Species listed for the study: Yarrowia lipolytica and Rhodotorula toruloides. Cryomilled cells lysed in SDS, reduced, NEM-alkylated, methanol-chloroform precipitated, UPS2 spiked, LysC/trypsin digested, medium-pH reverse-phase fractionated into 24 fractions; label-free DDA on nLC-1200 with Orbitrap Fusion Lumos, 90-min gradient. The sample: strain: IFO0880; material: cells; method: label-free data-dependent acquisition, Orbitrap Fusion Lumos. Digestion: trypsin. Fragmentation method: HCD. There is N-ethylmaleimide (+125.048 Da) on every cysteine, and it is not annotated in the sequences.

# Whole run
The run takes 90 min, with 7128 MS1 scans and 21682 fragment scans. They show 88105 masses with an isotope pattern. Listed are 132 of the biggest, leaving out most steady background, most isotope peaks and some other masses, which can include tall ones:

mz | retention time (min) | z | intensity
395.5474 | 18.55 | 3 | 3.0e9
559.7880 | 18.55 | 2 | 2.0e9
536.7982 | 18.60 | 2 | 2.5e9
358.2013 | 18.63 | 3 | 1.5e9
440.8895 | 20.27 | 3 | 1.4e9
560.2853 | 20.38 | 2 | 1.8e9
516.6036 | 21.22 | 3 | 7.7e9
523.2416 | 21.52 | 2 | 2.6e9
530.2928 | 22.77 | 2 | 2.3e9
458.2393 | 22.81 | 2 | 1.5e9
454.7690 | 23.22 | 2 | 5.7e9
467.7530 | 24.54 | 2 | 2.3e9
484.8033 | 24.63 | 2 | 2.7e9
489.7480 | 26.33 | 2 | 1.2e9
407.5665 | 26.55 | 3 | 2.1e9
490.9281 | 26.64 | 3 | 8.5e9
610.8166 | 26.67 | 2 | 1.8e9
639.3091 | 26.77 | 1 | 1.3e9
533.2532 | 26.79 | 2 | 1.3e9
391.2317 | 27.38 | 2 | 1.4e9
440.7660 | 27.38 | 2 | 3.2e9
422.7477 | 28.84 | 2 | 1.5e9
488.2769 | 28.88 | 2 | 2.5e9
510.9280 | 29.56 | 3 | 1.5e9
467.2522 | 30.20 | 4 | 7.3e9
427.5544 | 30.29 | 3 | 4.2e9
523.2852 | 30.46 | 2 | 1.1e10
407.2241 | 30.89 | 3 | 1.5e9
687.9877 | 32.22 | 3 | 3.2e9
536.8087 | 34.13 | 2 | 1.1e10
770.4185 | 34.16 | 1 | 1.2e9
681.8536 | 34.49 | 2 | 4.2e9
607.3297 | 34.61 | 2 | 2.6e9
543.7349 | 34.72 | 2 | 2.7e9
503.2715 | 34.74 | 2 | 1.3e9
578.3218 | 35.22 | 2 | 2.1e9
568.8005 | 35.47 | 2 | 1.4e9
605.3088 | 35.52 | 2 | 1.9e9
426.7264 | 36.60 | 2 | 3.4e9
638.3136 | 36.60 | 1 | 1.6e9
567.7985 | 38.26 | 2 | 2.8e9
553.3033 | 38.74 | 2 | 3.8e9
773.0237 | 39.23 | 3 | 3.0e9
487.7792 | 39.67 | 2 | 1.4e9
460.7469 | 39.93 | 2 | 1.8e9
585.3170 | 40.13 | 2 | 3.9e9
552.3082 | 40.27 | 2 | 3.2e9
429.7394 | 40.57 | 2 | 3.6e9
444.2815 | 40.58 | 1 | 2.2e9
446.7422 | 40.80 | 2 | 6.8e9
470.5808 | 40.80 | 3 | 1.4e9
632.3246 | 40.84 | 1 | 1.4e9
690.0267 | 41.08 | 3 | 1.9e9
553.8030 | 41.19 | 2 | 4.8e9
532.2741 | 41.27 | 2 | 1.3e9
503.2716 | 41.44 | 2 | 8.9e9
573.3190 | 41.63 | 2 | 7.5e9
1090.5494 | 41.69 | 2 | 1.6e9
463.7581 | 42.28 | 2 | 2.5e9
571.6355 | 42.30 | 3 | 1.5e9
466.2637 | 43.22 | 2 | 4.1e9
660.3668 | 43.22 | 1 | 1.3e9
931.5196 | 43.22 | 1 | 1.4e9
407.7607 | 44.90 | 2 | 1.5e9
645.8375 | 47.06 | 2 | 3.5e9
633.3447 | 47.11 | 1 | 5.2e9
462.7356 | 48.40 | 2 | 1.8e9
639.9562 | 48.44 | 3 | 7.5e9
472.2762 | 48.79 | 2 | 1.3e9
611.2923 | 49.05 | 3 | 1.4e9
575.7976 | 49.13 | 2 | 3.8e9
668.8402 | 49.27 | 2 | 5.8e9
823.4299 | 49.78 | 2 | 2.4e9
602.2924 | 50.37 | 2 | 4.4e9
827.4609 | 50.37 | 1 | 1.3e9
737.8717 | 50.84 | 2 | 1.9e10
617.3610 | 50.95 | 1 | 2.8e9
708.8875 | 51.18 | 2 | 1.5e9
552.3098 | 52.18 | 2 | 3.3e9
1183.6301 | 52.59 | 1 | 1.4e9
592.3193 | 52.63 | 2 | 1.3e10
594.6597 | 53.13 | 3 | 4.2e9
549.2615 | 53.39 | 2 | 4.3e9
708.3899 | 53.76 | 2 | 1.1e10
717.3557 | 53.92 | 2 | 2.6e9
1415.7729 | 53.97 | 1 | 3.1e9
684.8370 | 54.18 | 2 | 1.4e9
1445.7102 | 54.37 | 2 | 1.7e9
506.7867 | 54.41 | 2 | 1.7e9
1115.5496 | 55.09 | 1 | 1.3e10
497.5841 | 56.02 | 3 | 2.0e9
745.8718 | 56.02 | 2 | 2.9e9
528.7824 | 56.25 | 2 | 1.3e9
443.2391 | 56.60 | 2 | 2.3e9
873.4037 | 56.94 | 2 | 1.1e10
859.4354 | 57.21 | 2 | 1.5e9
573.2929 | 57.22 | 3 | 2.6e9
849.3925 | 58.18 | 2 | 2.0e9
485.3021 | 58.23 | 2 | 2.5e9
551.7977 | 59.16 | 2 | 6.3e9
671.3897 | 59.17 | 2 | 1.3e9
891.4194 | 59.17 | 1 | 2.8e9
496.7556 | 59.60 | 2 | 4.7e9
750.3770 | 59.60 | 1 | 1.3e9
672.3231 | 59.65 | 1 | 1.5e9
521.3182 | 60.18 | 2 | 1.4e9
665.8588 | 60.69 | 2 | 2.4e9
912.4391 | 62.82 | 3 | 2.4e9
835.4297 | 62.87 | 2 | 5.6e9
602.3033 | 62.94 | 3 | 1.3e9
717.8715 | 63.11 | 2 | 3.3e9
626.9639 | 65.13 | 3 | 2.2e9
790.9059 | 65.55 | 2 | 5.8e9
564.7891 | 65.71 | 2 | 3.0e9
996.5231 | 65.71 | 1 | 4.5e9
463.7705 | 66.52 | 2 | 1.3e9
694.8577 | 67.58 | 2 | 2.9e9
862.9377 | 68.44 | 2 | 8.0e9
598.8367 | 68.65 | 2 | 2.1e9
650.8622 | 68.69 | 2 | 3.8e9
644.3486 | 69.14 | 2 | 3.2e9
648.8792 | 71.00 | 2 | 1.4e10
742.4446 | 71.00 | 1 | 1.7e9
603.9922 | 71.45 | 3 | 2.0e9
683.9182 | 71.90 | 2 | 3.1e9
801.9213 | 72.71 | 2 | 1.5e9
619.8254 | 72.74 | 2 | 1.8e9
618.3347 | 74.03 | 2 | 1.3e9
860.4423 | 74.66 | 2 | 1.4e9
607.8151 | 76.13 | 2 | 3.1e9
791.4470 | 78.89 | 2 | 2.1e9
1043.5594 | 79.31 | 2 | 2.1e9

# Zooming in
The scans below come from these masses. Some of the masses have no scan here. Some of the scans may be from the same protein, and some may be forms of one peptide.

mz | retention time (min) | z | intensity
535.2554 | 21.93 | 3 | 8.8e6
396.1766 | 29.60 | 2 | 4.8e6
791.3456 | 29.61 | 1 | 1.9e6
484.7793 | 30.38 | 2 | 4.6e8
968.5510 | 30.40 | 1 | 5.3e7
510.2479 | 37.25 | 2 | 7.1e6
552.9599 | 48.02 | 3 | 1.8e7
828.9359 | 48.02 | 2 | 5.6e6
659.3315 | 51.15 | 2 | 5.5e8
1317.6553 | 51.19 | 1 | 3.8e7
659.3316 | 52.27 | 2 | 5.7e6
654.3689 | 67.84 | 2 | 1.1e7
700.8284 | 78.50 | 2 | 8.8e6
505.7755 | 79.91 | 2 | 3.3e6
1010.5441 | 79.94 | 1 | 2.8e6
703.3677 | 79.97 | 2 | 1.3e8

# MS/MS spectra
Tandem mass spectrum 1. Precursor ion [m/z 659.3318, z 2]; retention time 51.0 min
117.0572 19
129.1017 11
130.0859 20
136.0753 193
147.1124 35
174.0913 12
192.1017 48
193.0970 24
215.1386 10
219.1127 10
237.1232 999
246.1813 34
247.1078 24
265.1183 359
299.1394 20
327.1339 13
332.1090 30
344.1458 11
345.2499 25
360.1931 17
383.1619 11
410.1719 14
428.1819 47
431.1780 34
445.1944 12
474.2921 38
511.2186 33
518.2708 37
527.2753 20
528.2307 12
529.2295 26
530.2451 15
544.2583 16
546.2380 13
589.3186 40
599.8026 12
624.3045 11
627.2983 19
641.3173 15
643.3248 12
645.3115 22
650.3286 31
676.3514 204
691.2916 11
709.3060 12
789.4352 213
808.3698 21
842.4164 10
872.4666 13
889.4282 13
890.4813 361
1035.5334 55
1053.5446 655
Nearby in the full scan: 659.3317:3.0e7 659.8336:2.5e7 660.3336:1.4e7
Marked peaks:
y1-H2O 129.10
y1-NH3 130.09
imm Y 136.08
y1 147.11
internal TL 215.14
a2 237.12
y2 246.18
b2-H2O 247.11
b2 265.12
internal YY-CO 299.14
internal YY 327.13
internal SDE 332.11
internal DEV 344.15
y3 345.25
b3-H2O 410.17
b3 428.18
internal SDEV 431.18
internal LSDE 445.19
y4 474.29
b4-H2O 511.22
y9-H2O++ 518.27
y9++ 527.28
b4 529.23
y5 589.32
y10-H2O++ 599.80
b5-H2O 624.30
precursor-H2O++ 650.33
y6 676.35
y7 789.44
y8-H2O 872.47
y8 890.48
y9-H2O 1035.53
y9 1053.54
Peptide: TYYTLSDEVVK
Match confidence: confident
Other contenders: none
Source protein: BY PROTMAP: gi|472586193|gb|EMS23721.1| elongation factor 3 [Rhodosporidium toruloides NP11] gi|647397721|emb|CDR40957.1| RHTO0S05e09714g1_1 [Rhodosporidium toruloides] (FGENESH: predicted gene_12.262, A0A0K3CSR9)

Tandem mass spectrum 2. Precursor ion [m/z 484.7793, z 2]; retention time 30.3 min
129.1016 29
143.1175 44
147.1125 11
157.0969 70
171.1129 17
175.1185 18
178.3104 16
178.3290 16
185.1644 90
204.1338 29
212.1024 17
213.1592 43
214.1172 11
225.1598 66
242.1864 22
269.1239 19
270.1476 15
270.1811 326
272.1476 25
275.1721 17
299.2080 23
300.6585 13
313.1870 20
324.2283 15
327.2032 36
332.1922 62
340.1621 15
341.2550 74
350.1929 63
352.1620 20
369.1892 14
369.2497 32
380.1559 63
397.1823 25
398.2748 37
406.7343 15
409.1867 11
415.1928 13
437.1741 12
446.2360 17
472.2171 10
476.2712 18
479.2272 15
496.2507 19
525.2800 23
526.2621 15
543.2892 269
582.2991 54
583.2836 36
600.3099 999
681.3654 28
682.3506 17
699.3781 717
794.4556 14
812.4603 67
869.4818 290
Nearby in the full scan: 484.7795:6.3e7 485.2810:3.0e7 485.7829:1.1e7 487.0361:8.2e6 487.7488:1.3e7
Marked peaks:
a2 129.10
internal GI-CO 143.12
y1 147.11
b2 157.10
internal GI 171.11
internal IV-CO 185.16
y2 204.13
internal PN 212.10
internal IV 213.16
a3 242.19
internal GPN 269.12
b3 270.18
y6++ 272.15
y3 275.17
y7++ 300.66
internal GIVG 327.20
y4 332.19
internal PNGA 340.16
a4 341.26
y8++ 350.19
b4 369.25
internal PNGAG 397.18
y9++ 406.73
y5 446.24
precursor-NH3++ 476.27
y6-NH3 526.26
y6 543.29
y7-NH3 583.28
y7 600.31
y8-NH3 682.35
y8 699.38
y9 812.46
y10 869.48
Peptide: VGIVGPNGAGK
Match confidence: confident
Other contenders: none
Source protein: BY PROTMAP: gi|472586193|gb|EMS23721.1| elongation factor 3 [Rhodosporidium toruloides NP11] gi|647397721|emb|CDR40957.1| RHTO0S05e09714g1_1 [Rhodosporidium toruloides] (FGENESH: predicted gene_12.262, A0A0K3CSR9)

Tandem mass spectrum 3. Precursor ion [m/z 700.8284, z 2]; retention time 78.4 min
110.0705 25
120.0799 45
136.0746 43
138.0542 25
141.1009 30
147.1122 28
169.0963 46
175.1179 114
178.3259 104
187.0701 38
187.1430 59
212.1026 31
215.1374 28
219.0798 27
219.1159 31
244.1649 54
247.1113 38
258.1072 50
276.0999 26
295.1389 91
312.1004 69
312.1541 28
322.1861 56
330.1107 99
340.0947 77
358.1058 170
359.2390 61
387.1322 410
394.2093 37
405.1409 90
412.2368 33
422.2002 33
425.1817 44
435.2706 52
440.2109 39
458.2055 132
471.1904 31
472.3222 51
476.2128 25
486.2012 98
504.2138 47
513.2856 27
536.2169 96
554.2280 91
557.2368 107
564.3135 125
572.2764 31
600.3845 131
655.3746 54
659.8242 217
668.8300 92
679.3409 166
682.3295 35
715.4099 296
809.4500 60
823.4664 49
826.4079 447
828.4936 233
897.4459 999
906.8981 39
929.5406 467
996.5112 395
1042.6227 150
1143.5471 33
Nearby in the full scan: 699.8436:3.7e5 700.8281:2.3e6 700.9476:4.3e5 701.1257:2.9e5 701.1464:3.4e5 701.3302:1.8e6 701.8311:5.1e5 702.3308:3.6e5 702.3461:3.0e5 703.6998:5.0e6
Marked peaks:
imm F 120.08
y1 175.12
b2 187.07
internal AM[+15.9949] 219.08
internal M[+15.9949]V-CO 219.12
internal M[+15.9949]V 247.11
b3 258.11
internal GAM[+15.9949] 276.10
y2 322.19
b4-H2O 387.13
b4 405.14
y3 435.27
b5-CH4SO 440.21
a5 476.21
b5-H2O 486.20
b5 504.21
b6-H2O 557.24
y4 564.31
y9++ 572.28
precursor-CH4SO++ 668.83
y5 679.34
y6 826.41
y7 897.45
y8 996.51
y9 1143.55
Peptide: EGAM[+15.9949]VAFDELFR
Match confidence: confident
Other contenders: none
Source protein: BY PROTMAP: gi|472586193|gb|EMS23721.1| elongation factor 3 [Rhodosporidium toruloides NP11] gi|647397721|emb|CDR40957.1| RHTO0S05e09714g1_1 [Rhodosporidium toruloides] (FGENESH: predicted gene_12.262, A0A0K3CSR9)

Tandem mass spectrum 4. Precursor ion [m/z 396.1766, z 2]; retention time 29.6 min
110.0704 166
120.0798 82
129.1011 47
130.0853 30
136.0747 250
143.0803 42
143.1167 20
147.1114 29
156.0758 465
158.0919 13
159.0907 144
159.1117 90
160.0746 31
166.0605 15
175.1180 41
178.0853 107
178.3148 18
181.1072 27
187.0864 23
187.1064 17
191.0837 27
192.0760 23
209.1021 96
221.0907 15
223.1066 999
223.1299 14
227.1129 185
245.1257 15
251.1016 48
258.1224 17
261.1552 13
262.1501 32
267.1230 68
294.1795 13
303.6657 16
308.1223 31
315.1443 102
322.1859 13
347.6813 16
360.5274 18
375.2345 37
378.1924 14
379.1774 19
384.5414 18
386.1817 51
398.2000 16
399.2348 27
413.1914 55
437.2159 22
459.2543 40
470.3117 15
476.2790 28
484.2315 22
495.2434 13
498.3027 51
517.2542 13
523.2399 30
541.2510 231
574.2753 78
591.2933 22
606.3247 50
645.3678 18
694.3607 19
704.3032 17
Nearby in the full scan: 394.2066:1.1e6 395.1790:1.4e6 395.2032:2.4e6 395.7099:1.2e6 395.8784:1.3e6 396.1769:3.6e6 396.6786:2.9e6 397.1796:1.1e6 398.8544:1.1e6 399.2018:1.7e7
Marked peaks:
imm H 110.07
imm Y 136.07
y1 156.08
imm W 159.09
y2-H2O 209.10
internal YG 221.09
a2 223.11
y2 227.11
b2 251.10
internal AW 258.12
b3 308.12
internal GAW 315.14
internal GAWA 386.18
y3 413.19
y4 484.23
y5 541.25
Peptide: SYGAWAH
Match confidence: confident
Other contenders: none
Source protein: arginyltransferase (AAT19DRAFT_12516, A0A2T0AGG3)

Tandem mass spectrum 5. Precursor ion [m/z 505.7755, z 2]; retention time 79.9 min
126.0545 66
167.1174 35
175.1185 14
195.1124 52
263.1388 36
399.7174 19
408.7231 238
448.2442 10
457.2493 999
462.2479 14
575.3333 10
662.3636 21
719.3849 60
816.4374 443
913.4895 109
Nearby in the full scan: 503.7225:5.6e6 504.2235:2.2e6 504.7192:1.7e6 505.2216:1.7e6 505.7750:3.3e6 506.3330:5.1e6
Marked peaks:
a2 167.12
y1 175.12
b2 195.11
y8-H2O++ 399.72
y8++ 408.72
y9-H2O++ 448.24
y9++ 457.25
y4 462.25
y5 575.33
y6 662.36
y7 719.38
y8 816.44
y9 913.49
Peptide: PPPGSLMGVR
Match confidence: confident
Other contenders: none
Source protein: BY PROTMAP: gi|472586193|gb|EMS23721.1| elongation factor 3 [Rhodosporidium toruloides NP11] gi|647397721|emb|CDR40957.1| RHTO0S05e09714g1_1 [Rhodosporidium toruloides] (FGENESH: predicted gene_12.262, A0A0K3CSR9)

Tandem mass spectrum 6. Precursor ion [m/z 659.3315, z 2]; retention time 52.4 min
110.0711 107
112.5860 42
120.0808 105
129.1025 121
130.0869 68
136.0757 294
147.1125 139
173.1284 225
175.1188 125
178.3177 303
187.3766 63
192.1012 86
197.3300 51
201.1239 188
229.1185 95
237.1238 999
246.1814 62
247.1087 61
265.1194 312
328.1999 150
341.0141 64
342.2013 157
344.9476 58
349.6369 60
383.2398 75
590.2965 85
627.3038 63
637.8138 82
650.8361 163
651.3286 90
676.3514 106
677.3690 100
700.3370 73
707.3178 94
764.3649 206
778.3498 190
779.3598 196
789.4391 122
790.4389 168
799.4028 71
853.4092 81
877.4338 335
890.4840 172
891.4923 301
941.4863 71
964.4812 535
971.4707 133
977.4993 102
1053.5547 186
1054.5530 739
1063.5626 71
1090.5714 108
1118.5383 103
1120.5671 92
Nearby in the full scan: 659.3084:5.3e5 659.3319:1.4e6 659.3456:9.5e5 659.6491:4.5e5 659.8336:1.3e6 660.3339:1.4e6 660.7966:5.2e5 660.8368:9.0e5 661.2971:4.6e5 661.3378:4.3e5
Same precursor as scan 1. Shared peaks include that scan's b2, y1, y2, y6, y7, y8 and y9.
Marked peaks:
y1-H2O 129.10
y1-NH3 130.09
imm Y 136.08
y1 147.11
a2 237.12
y2 246.18
b2-H2O 247.11
b2 265.12
y6 676.35
y7 789.44
y8 890.48
y9 1053.55
Peptide: TYYTLSDEVVK
Match confidence: confident
Other contenders: none
Source protein: BY PROTMAP: gi|472586193|gb|EMS23721.1| elongation factor 3 [Rhodosporidium toruloides NP11] gi|647397721|emb|CDR40957.1| RHTO0S05e09714g1_1 [Rhodosporidium toruloides] (FGENESH: predicted gene_12.262, A0A0K3CSR9)

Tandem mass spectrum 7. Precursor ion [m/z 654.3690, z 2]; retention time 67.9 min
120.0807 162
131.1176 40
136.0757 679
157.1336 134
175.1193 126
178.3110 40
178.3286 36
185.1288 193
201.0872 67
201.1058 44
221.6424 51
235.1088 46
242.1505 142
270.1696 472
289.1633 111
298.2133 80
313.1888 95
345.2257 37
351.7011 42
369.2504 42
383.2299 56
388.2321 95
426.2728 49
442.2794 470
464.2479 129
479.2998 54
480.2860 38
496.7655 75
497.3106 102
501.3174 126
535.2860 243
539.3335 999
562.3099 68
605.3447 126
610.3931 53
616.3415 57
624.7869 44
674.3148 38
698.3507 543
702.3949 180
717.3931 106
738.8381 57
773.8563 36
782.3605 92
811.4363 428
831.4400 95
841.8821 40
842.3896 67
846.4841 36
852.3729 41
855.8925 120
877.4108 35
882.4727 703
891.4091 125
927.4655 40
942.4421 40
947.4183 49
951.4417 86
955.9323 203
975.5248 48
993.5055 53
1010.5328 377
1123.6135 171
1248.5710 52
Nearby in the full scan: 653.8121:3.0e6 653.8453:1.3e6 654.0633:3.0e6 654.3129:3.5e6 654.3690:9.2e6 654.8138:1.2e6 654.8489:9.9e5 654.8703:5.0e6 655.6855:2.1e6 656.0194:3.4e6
Marked peaks:
imm Y 136.08
a2 157.13
y1 175.12
b2 185.13
internal YA 235.11
internal LQ 242.15
b3 298.21
internal LQA 313.19
b4 426.27
y4 464.25
b5-H2O 479.30
b5-NH3 480.29
y9-H2O++ 496.77
b5 497.31
y5 535.29
y10++ 562.31
b6 610.39
y6 698.35
y7 811.44
y8 882.47
y9-NH3 993.51
y9 1010.53
y10 1123.61
Peptide: ALLQALYASTTR
Match confidence: confident
Other contenders: none
Source protein: BY PROTMAP: gi|472586193|gb|EMS23721.1| elongation factor 3 [Rhodosporidium toruloides NP11] gi|647397721|emb|CDR40957.1| RHTO0S05e09714g1_1 [Rhodosporidium toruloides] (FGENESH: predicted gene_12.262, A0A0K3CSR9)

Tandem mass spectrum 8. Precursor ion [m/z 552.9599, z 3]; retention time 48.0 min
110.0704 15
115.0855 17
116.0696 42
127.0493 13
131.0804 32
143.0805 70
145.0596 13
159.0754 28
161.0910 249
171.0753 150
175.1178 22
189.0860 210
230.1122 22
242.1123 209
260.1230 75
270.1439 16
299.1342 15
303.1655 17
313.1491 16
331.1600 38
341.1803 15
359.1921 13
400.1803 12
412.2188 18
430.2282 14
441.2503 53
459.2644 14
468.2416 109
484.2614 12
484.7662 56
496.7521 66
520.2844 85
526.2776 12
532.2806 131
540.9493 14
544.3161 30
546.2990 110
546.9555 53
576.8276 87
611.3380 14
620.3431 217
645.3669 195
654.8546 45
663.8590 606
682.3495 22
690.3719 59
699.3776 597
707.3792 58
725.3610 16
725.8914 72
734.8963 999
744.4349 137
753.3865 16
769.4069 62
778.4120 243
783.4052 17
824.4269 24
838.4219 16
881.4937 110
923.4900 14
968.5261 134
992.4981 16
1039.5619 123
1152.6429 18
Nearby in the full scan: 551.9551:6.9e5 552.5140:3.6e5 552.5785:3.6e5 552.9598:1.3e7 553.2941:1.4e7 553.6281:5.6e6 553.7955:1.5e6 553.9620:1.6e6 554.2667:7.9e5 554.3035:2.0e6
Marked peaks:
imm H 110.07
internal AA-CO 115.09
internal SA-CO 131.08
internal AA 143.08
internal SA 159.08
a2 161.09
b2-H2O 171.08
y1 175.12
b2 189.09
internal SAA 230.11
b3-H2O 242.11
b3 260.12
a4 303.17
b4-H2O 313.15
b4 331.16
internal ASSL 359.19
b5-H2O 400.18
y8++ 441.25
y4 459.26
y9++ 484.77
y10++ 520.28
y5 546.30
precursor-H2O+++ 546.96
y11++ 576.83
y12-H2O++ 611.34
y12++ 620.34
y6 645.37
y13-H2O++ 654.85
y13++ 663.86
y14-H2O++ 690.37
y14++ 699.38
y15-H2O++ 725.89
y15++ 734.90
y7 744.43
y16-H2O++ 769.41
y16++ 778.41
y8 881.49
y9 968.53
y10 1039.56
y11 1152.64
Peptide: TSAASSLASHVVSNGLR
Match confidence: confident
Other contenders: none
Source protein: BY PROTMAP: gi|472586193|gb|EMS23721.1| elongation factor 3 [Rhodosporidium toruloides NP11] gi|647397721|emb|CDR40957.1| RHTO0S05e09714g1_1 [Rhodosporidium toruloides] (FGENESH: predicted gene_12.262, A0A0K3CSR9)

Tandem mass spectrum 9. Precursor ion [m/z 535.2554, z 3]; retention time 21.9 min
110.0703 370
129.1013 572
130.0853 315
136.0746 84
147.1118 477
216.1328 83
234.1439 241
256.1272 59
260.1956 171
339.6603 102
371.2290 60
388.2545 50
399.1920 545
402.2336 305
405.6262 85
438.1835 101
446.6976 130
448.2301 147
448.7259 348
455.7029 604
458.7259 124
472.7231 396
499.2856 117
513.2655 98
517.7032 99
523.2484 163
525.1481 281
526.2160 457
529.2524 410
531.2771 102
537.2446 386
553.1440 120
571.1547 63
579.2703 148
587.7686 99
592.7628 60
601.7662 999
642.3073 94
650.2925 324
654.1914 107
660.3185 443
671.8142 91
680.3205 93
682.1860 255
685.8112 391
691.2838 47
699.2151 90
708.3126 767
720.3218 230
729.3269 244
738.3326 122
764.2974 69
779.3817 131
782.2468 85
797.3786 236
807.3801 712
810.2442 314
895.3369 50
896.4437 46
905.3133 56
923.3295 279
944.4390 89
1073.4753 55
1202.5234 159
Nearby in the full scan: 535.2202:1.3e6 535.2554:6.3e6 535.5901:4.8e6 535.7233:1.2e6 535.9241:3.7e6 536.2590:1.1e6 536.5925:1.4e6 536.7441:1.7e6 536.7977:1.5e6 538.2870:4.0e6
Marked peaks:
imm H 110.07
y1-H2O 129.10
y1-NH3 130.09
imm Y 136.07
y1 147.11
y2-H2O 216.13
y2 234.14
internal PAS 256.13
y7++ 399.19
y4 402.23
b3 448.23
y8++ 448.73
b7++ 472.72
y5-H2O 513.27
precursor-H2O+++ 529.25
y5 531.28
b8++ 537.24
b4 579.27
b9-H2O++ 592.76
b9++ 601.77
y6-H2O 642.31
b10++ 650.29
y6 660.32
a5 680.32
b11++ 685.81
b5-NH3 691.28
b5 708.31
b12-H2O++ 720.32
b12++ 729.33
a6 779.38
y7 797.38
b6 807.38
y8 896.44
b7 944.44
b8 1073.48
b9 1202.52
Peptide: RYQMEVHEEPASK
Match confidence: confident
Other contenders: none
Source protein: arginyltransferase (AAT19DRAFT_12516, A0A2T0AGG3)

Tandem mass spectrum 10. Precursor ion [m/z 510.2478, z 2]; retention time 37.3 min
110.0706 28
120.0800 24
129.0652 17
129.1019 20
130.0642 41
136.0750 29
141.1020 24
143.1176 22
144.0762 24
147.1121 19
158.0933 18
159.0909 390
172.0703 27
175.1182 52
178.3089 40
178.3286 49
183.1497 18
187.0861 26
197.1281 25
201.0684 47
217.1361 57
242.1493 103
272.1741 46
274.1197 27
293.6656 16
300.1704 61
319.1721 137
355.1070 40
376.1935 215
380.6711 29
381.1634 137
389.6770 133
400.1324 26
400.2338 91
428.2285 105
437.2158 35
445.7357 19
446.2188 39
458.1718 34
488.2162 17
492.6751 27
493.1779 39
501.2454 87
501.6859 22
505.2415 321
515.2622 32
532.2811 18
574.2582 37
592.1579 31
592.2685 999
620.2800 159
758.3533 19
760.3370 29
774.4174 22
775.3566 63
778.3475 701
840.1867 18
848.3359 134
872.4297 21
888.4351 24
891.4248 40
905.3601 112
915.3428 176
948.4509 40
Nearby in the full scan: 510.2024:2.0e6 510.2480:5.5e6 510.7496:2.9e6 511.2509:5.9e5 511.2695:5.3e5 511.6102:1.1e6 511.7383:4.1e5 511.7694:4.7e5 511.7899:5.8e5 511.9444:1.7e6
Marked peaks:
b2 129.07
y1-NH3 158.09
imm W 159.09
y1 175.12
b3 242.15
internal LW-CO 272.17
internal WS 274.12
internal LW 300.17
y3 319.17
y4 376.19
y7-H2O++ 380.67
y7-NH3++ 381.16
y7++ 389.68
a4 400.23
b4 428.23
y8-H2O++ 437.22
y8++ 446.22
precursor-H2O++ 501.25
b5 515.26
y6-H2O 574.26
y6 592.27
y7-H2O 760.34
y7 778.35
y8 891.42
y9 948.45
Peptide: AGLWSEGSGR
Match confidence: confident
Other contenders: none
Source protein: arginyltransferase (AAT19DRAFT_12516, A0A2T0AGG3)

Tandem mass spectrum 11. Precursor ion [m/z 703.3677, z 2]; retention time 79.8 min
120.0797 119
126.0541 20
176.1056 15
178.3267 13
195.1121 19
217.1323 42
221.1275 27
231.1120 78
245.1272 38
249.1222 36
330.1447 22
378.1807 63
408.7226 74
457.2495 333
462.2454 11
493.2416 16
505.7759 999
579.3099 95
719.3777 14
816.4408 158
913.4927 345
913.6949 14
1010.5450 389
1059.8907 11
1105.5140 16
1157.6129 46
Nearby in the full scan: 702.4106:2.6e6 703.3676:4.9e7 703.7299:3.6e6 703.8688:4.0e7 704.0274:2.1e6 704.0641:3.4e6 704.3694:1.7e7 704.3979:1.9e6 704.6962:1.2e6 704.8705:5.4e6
Relative to scan 5, this peptide measures about 395.18 Da heavier. The peaks in common include that scan's y4, y8, y8++, y9 and y9++.
Marked peaks:
imm F 120.08
internal PP 195.11
internal FP-CO 217.13
a2 221.13
b2-H2O 231.11
internal FP 245.13
b2 249.12
b3-H2O 378.18
y8++ 408.72
y9++ 457.25
y4 462.25
b4 493.24
y10++ 505.78
y11++ 579.31
y8 816.44
y9 913.49
y10 1010.55
y11 1157.61
Peptide: FTFPPPGSLMGVR
Match confidence: confident
Other contenders: none
Source protein: BY PROTMAP: gi|472586193|gb|EMS23721.1| elongation factor 3 [Rhodosporidium toruloides NP11] gi|647397721|emb|CDR40957.1| RHTO0S05e09714g1_1 [Rhodosporidium toruloides] (FGENESH: predicted gene_12.262, A0A0K3CSR9)

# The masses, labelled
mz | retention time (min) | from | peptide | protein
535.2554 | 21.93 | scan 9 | RYQMEVHEEPASK | arginyltransferase (A0A2T0AGG3)
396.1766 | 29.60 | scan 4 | SYGAWAH | arginyltransferase (A0A2T0AGG3)
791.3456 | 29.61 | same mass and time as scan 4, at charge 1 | SYGAWAH | arginyltransferase (A0A2T0AGG3)
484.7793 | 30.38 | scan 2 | VGIVGPNGAGK | BY PROTMAP: gi|472586193|gb|EMS23721.1| elongation factor 3 [Rhodosporidium toruloides NP11] gi|647397721|emb|CDR40957.1| RHTO0S05e09714g1_1 [Rhodosporidium toruloides] (A0A0K3CSR9)
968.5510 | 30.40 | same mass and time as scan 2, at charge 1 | VGIVGPNGAGK | BY PROTMAP: gi|472586193|gb|EMS23721.1| elongation factor 3 [Rhodosporidium toruloides NP11] gi|647397721|emb|CDR40957.1| RHTO0S05e09714g1_1 [Rhodosporidium toruloides] (A0A0K3CSR9)
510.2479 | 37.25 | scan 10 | AGLWSEGSGR | arginyltransferase (A0A2T0AGG3)
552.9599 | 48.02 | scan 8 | TSAASSLASHVVSNGLR | BY PROTMAP: gi|472586193|gb|EMS23721.1| elongation factor 3 [Rhodosporidium toruloides NP11] gi|647397721|emb|CDR40957.1| RHTO0S05e09714g1_1 [Rhodosporidium toruloides] (A0A0K3CSR9)
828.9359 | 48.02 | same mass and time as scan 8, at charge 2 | TSAASSLASHVVSNGLR | BY PROTMAP: gi|472586193|gb|EMS23721.1| elongation factor 3 [Rhodosporidium toruloides NP11] gi|647397721|emb|CDR40957.1| RHTO0S05e09714g1_1 [Rhodosporidium toruloides] (A0A0K3CSR9)
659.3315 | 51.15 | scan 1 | TYYTLSDEVVK | BY PROTMAP: gi|472586193|gb|EMS23721.1| elongation factor 3 [Rhodosporidium toruloides NP11] gi|647397721|emb|CDR40957.1| RHTO0S05e09714g1_1 [Rhodosporidium toruloides] (A0A0K3CSR9)
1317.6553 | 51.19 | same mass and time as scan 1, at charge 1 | TYYTLSDEVVK | BY PROTMAP: gi|472586193|gb|EMS23721.1| elongation factor 3 [Rhodosporidium toruloides NP11] gi|647397721|emb|CDR40957.1| RHTO0S05e09714g1_1 [Rhodosporidium toruloides] (A0A0K3CSR9)
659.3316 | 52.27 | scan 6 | TYYTLSDEVVK | BY PROTMAP: gi|472586193|gb|EMS23721.1| elongation factor 3 [Rhodosporidium toruloides NP11] gi|647397721|emb|CDR40957.1| RHTO0S05e09714g1_1 [Rhodosporidium toruloides] (A0A0K3CSR9)
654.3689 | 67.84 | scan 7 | ALLQALYASTTR | BY PROTMAP: gi|472586193|gb|EMS23721.1| elongation factor 3 [Rhodosporidium toruloides NP11] gi|647397721|emb|CDR40957.1| RHTO0S05e09714g1_1 [Rhodosporidium toruloides] (A0A0K3CSR9)
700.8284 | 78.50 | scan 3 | EGAM[+15.9949]VAFDELFR | BY PROTMAP: gi|472586193|gb|EMS23721.1| elongation factor 3 [Rhodosporidium toruloides NP11] gi|647397721|emb|CDR40957.1| RHTO0S05e09714g1_1 [Rhodosporidium toruloides] (A0A0K3CSR9)
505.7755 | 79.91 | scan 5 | PPPGSLMGVR | BY PROTMAP: gi|472586193|gb|EMS23721.1| elongation factor 3 [Rhodosporidium toruloides NP11] gi|647397721|emb|CDR40957.1| RHTO0S05e09714g1_1 [Rhodosporidium toruloides] (A0A0K3CSR9)
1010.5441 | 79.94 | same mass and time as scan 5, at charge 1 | PPPGSLMGVR | BY PROTMAP: gi|472586193|gb|EMS23721.1| elongation factor 3 [Rhodosporidium toruloides NP11] gi|647397721|emb|CDR40957.1| RHTO0S05e09714g1_1 [Rhodosporidium toruloides] (A0A0K3CSR9)
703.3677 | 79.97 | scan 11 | FTFPPPGSLMGVR | BY PROTMAP: gi|472586193|gb|EMS23721.1| elongation factor 3 [Rhodosporidium toruloides NP11] gi|647397721|emb|CDR40957.1| RHTO0S05e09714g1_1 [Rhodosporidium toruloides] (A0A0K3CSR9)

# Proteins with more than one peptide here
- Scans 1, 2, 3, 5, 6, 7, 8 and 11: 7 peptides of BY PROTMAP: gi|472586193|gb|EMS23721.1| elongation factor 3 [Rhodosporidium toruloides NP11] gi|647397721|emb|CDR40957.1| RHTO0S05e09714g1_1 [Rhodosporidium toruloides] (FGENESH: predicted gene_12.262, A0A0K3CSR9). These scans cover residues 15-26, 30-46, 70-81, 655-678 and 715-725 of its 1117 residues.
- Scans 4, 9 and 10: 3 peptides of arginyltransferase (AAT19DRAFT_12516, A0A2T0AGG3). These scans cover residues 55-61, 229-241 and 328-337 of its 504 residues.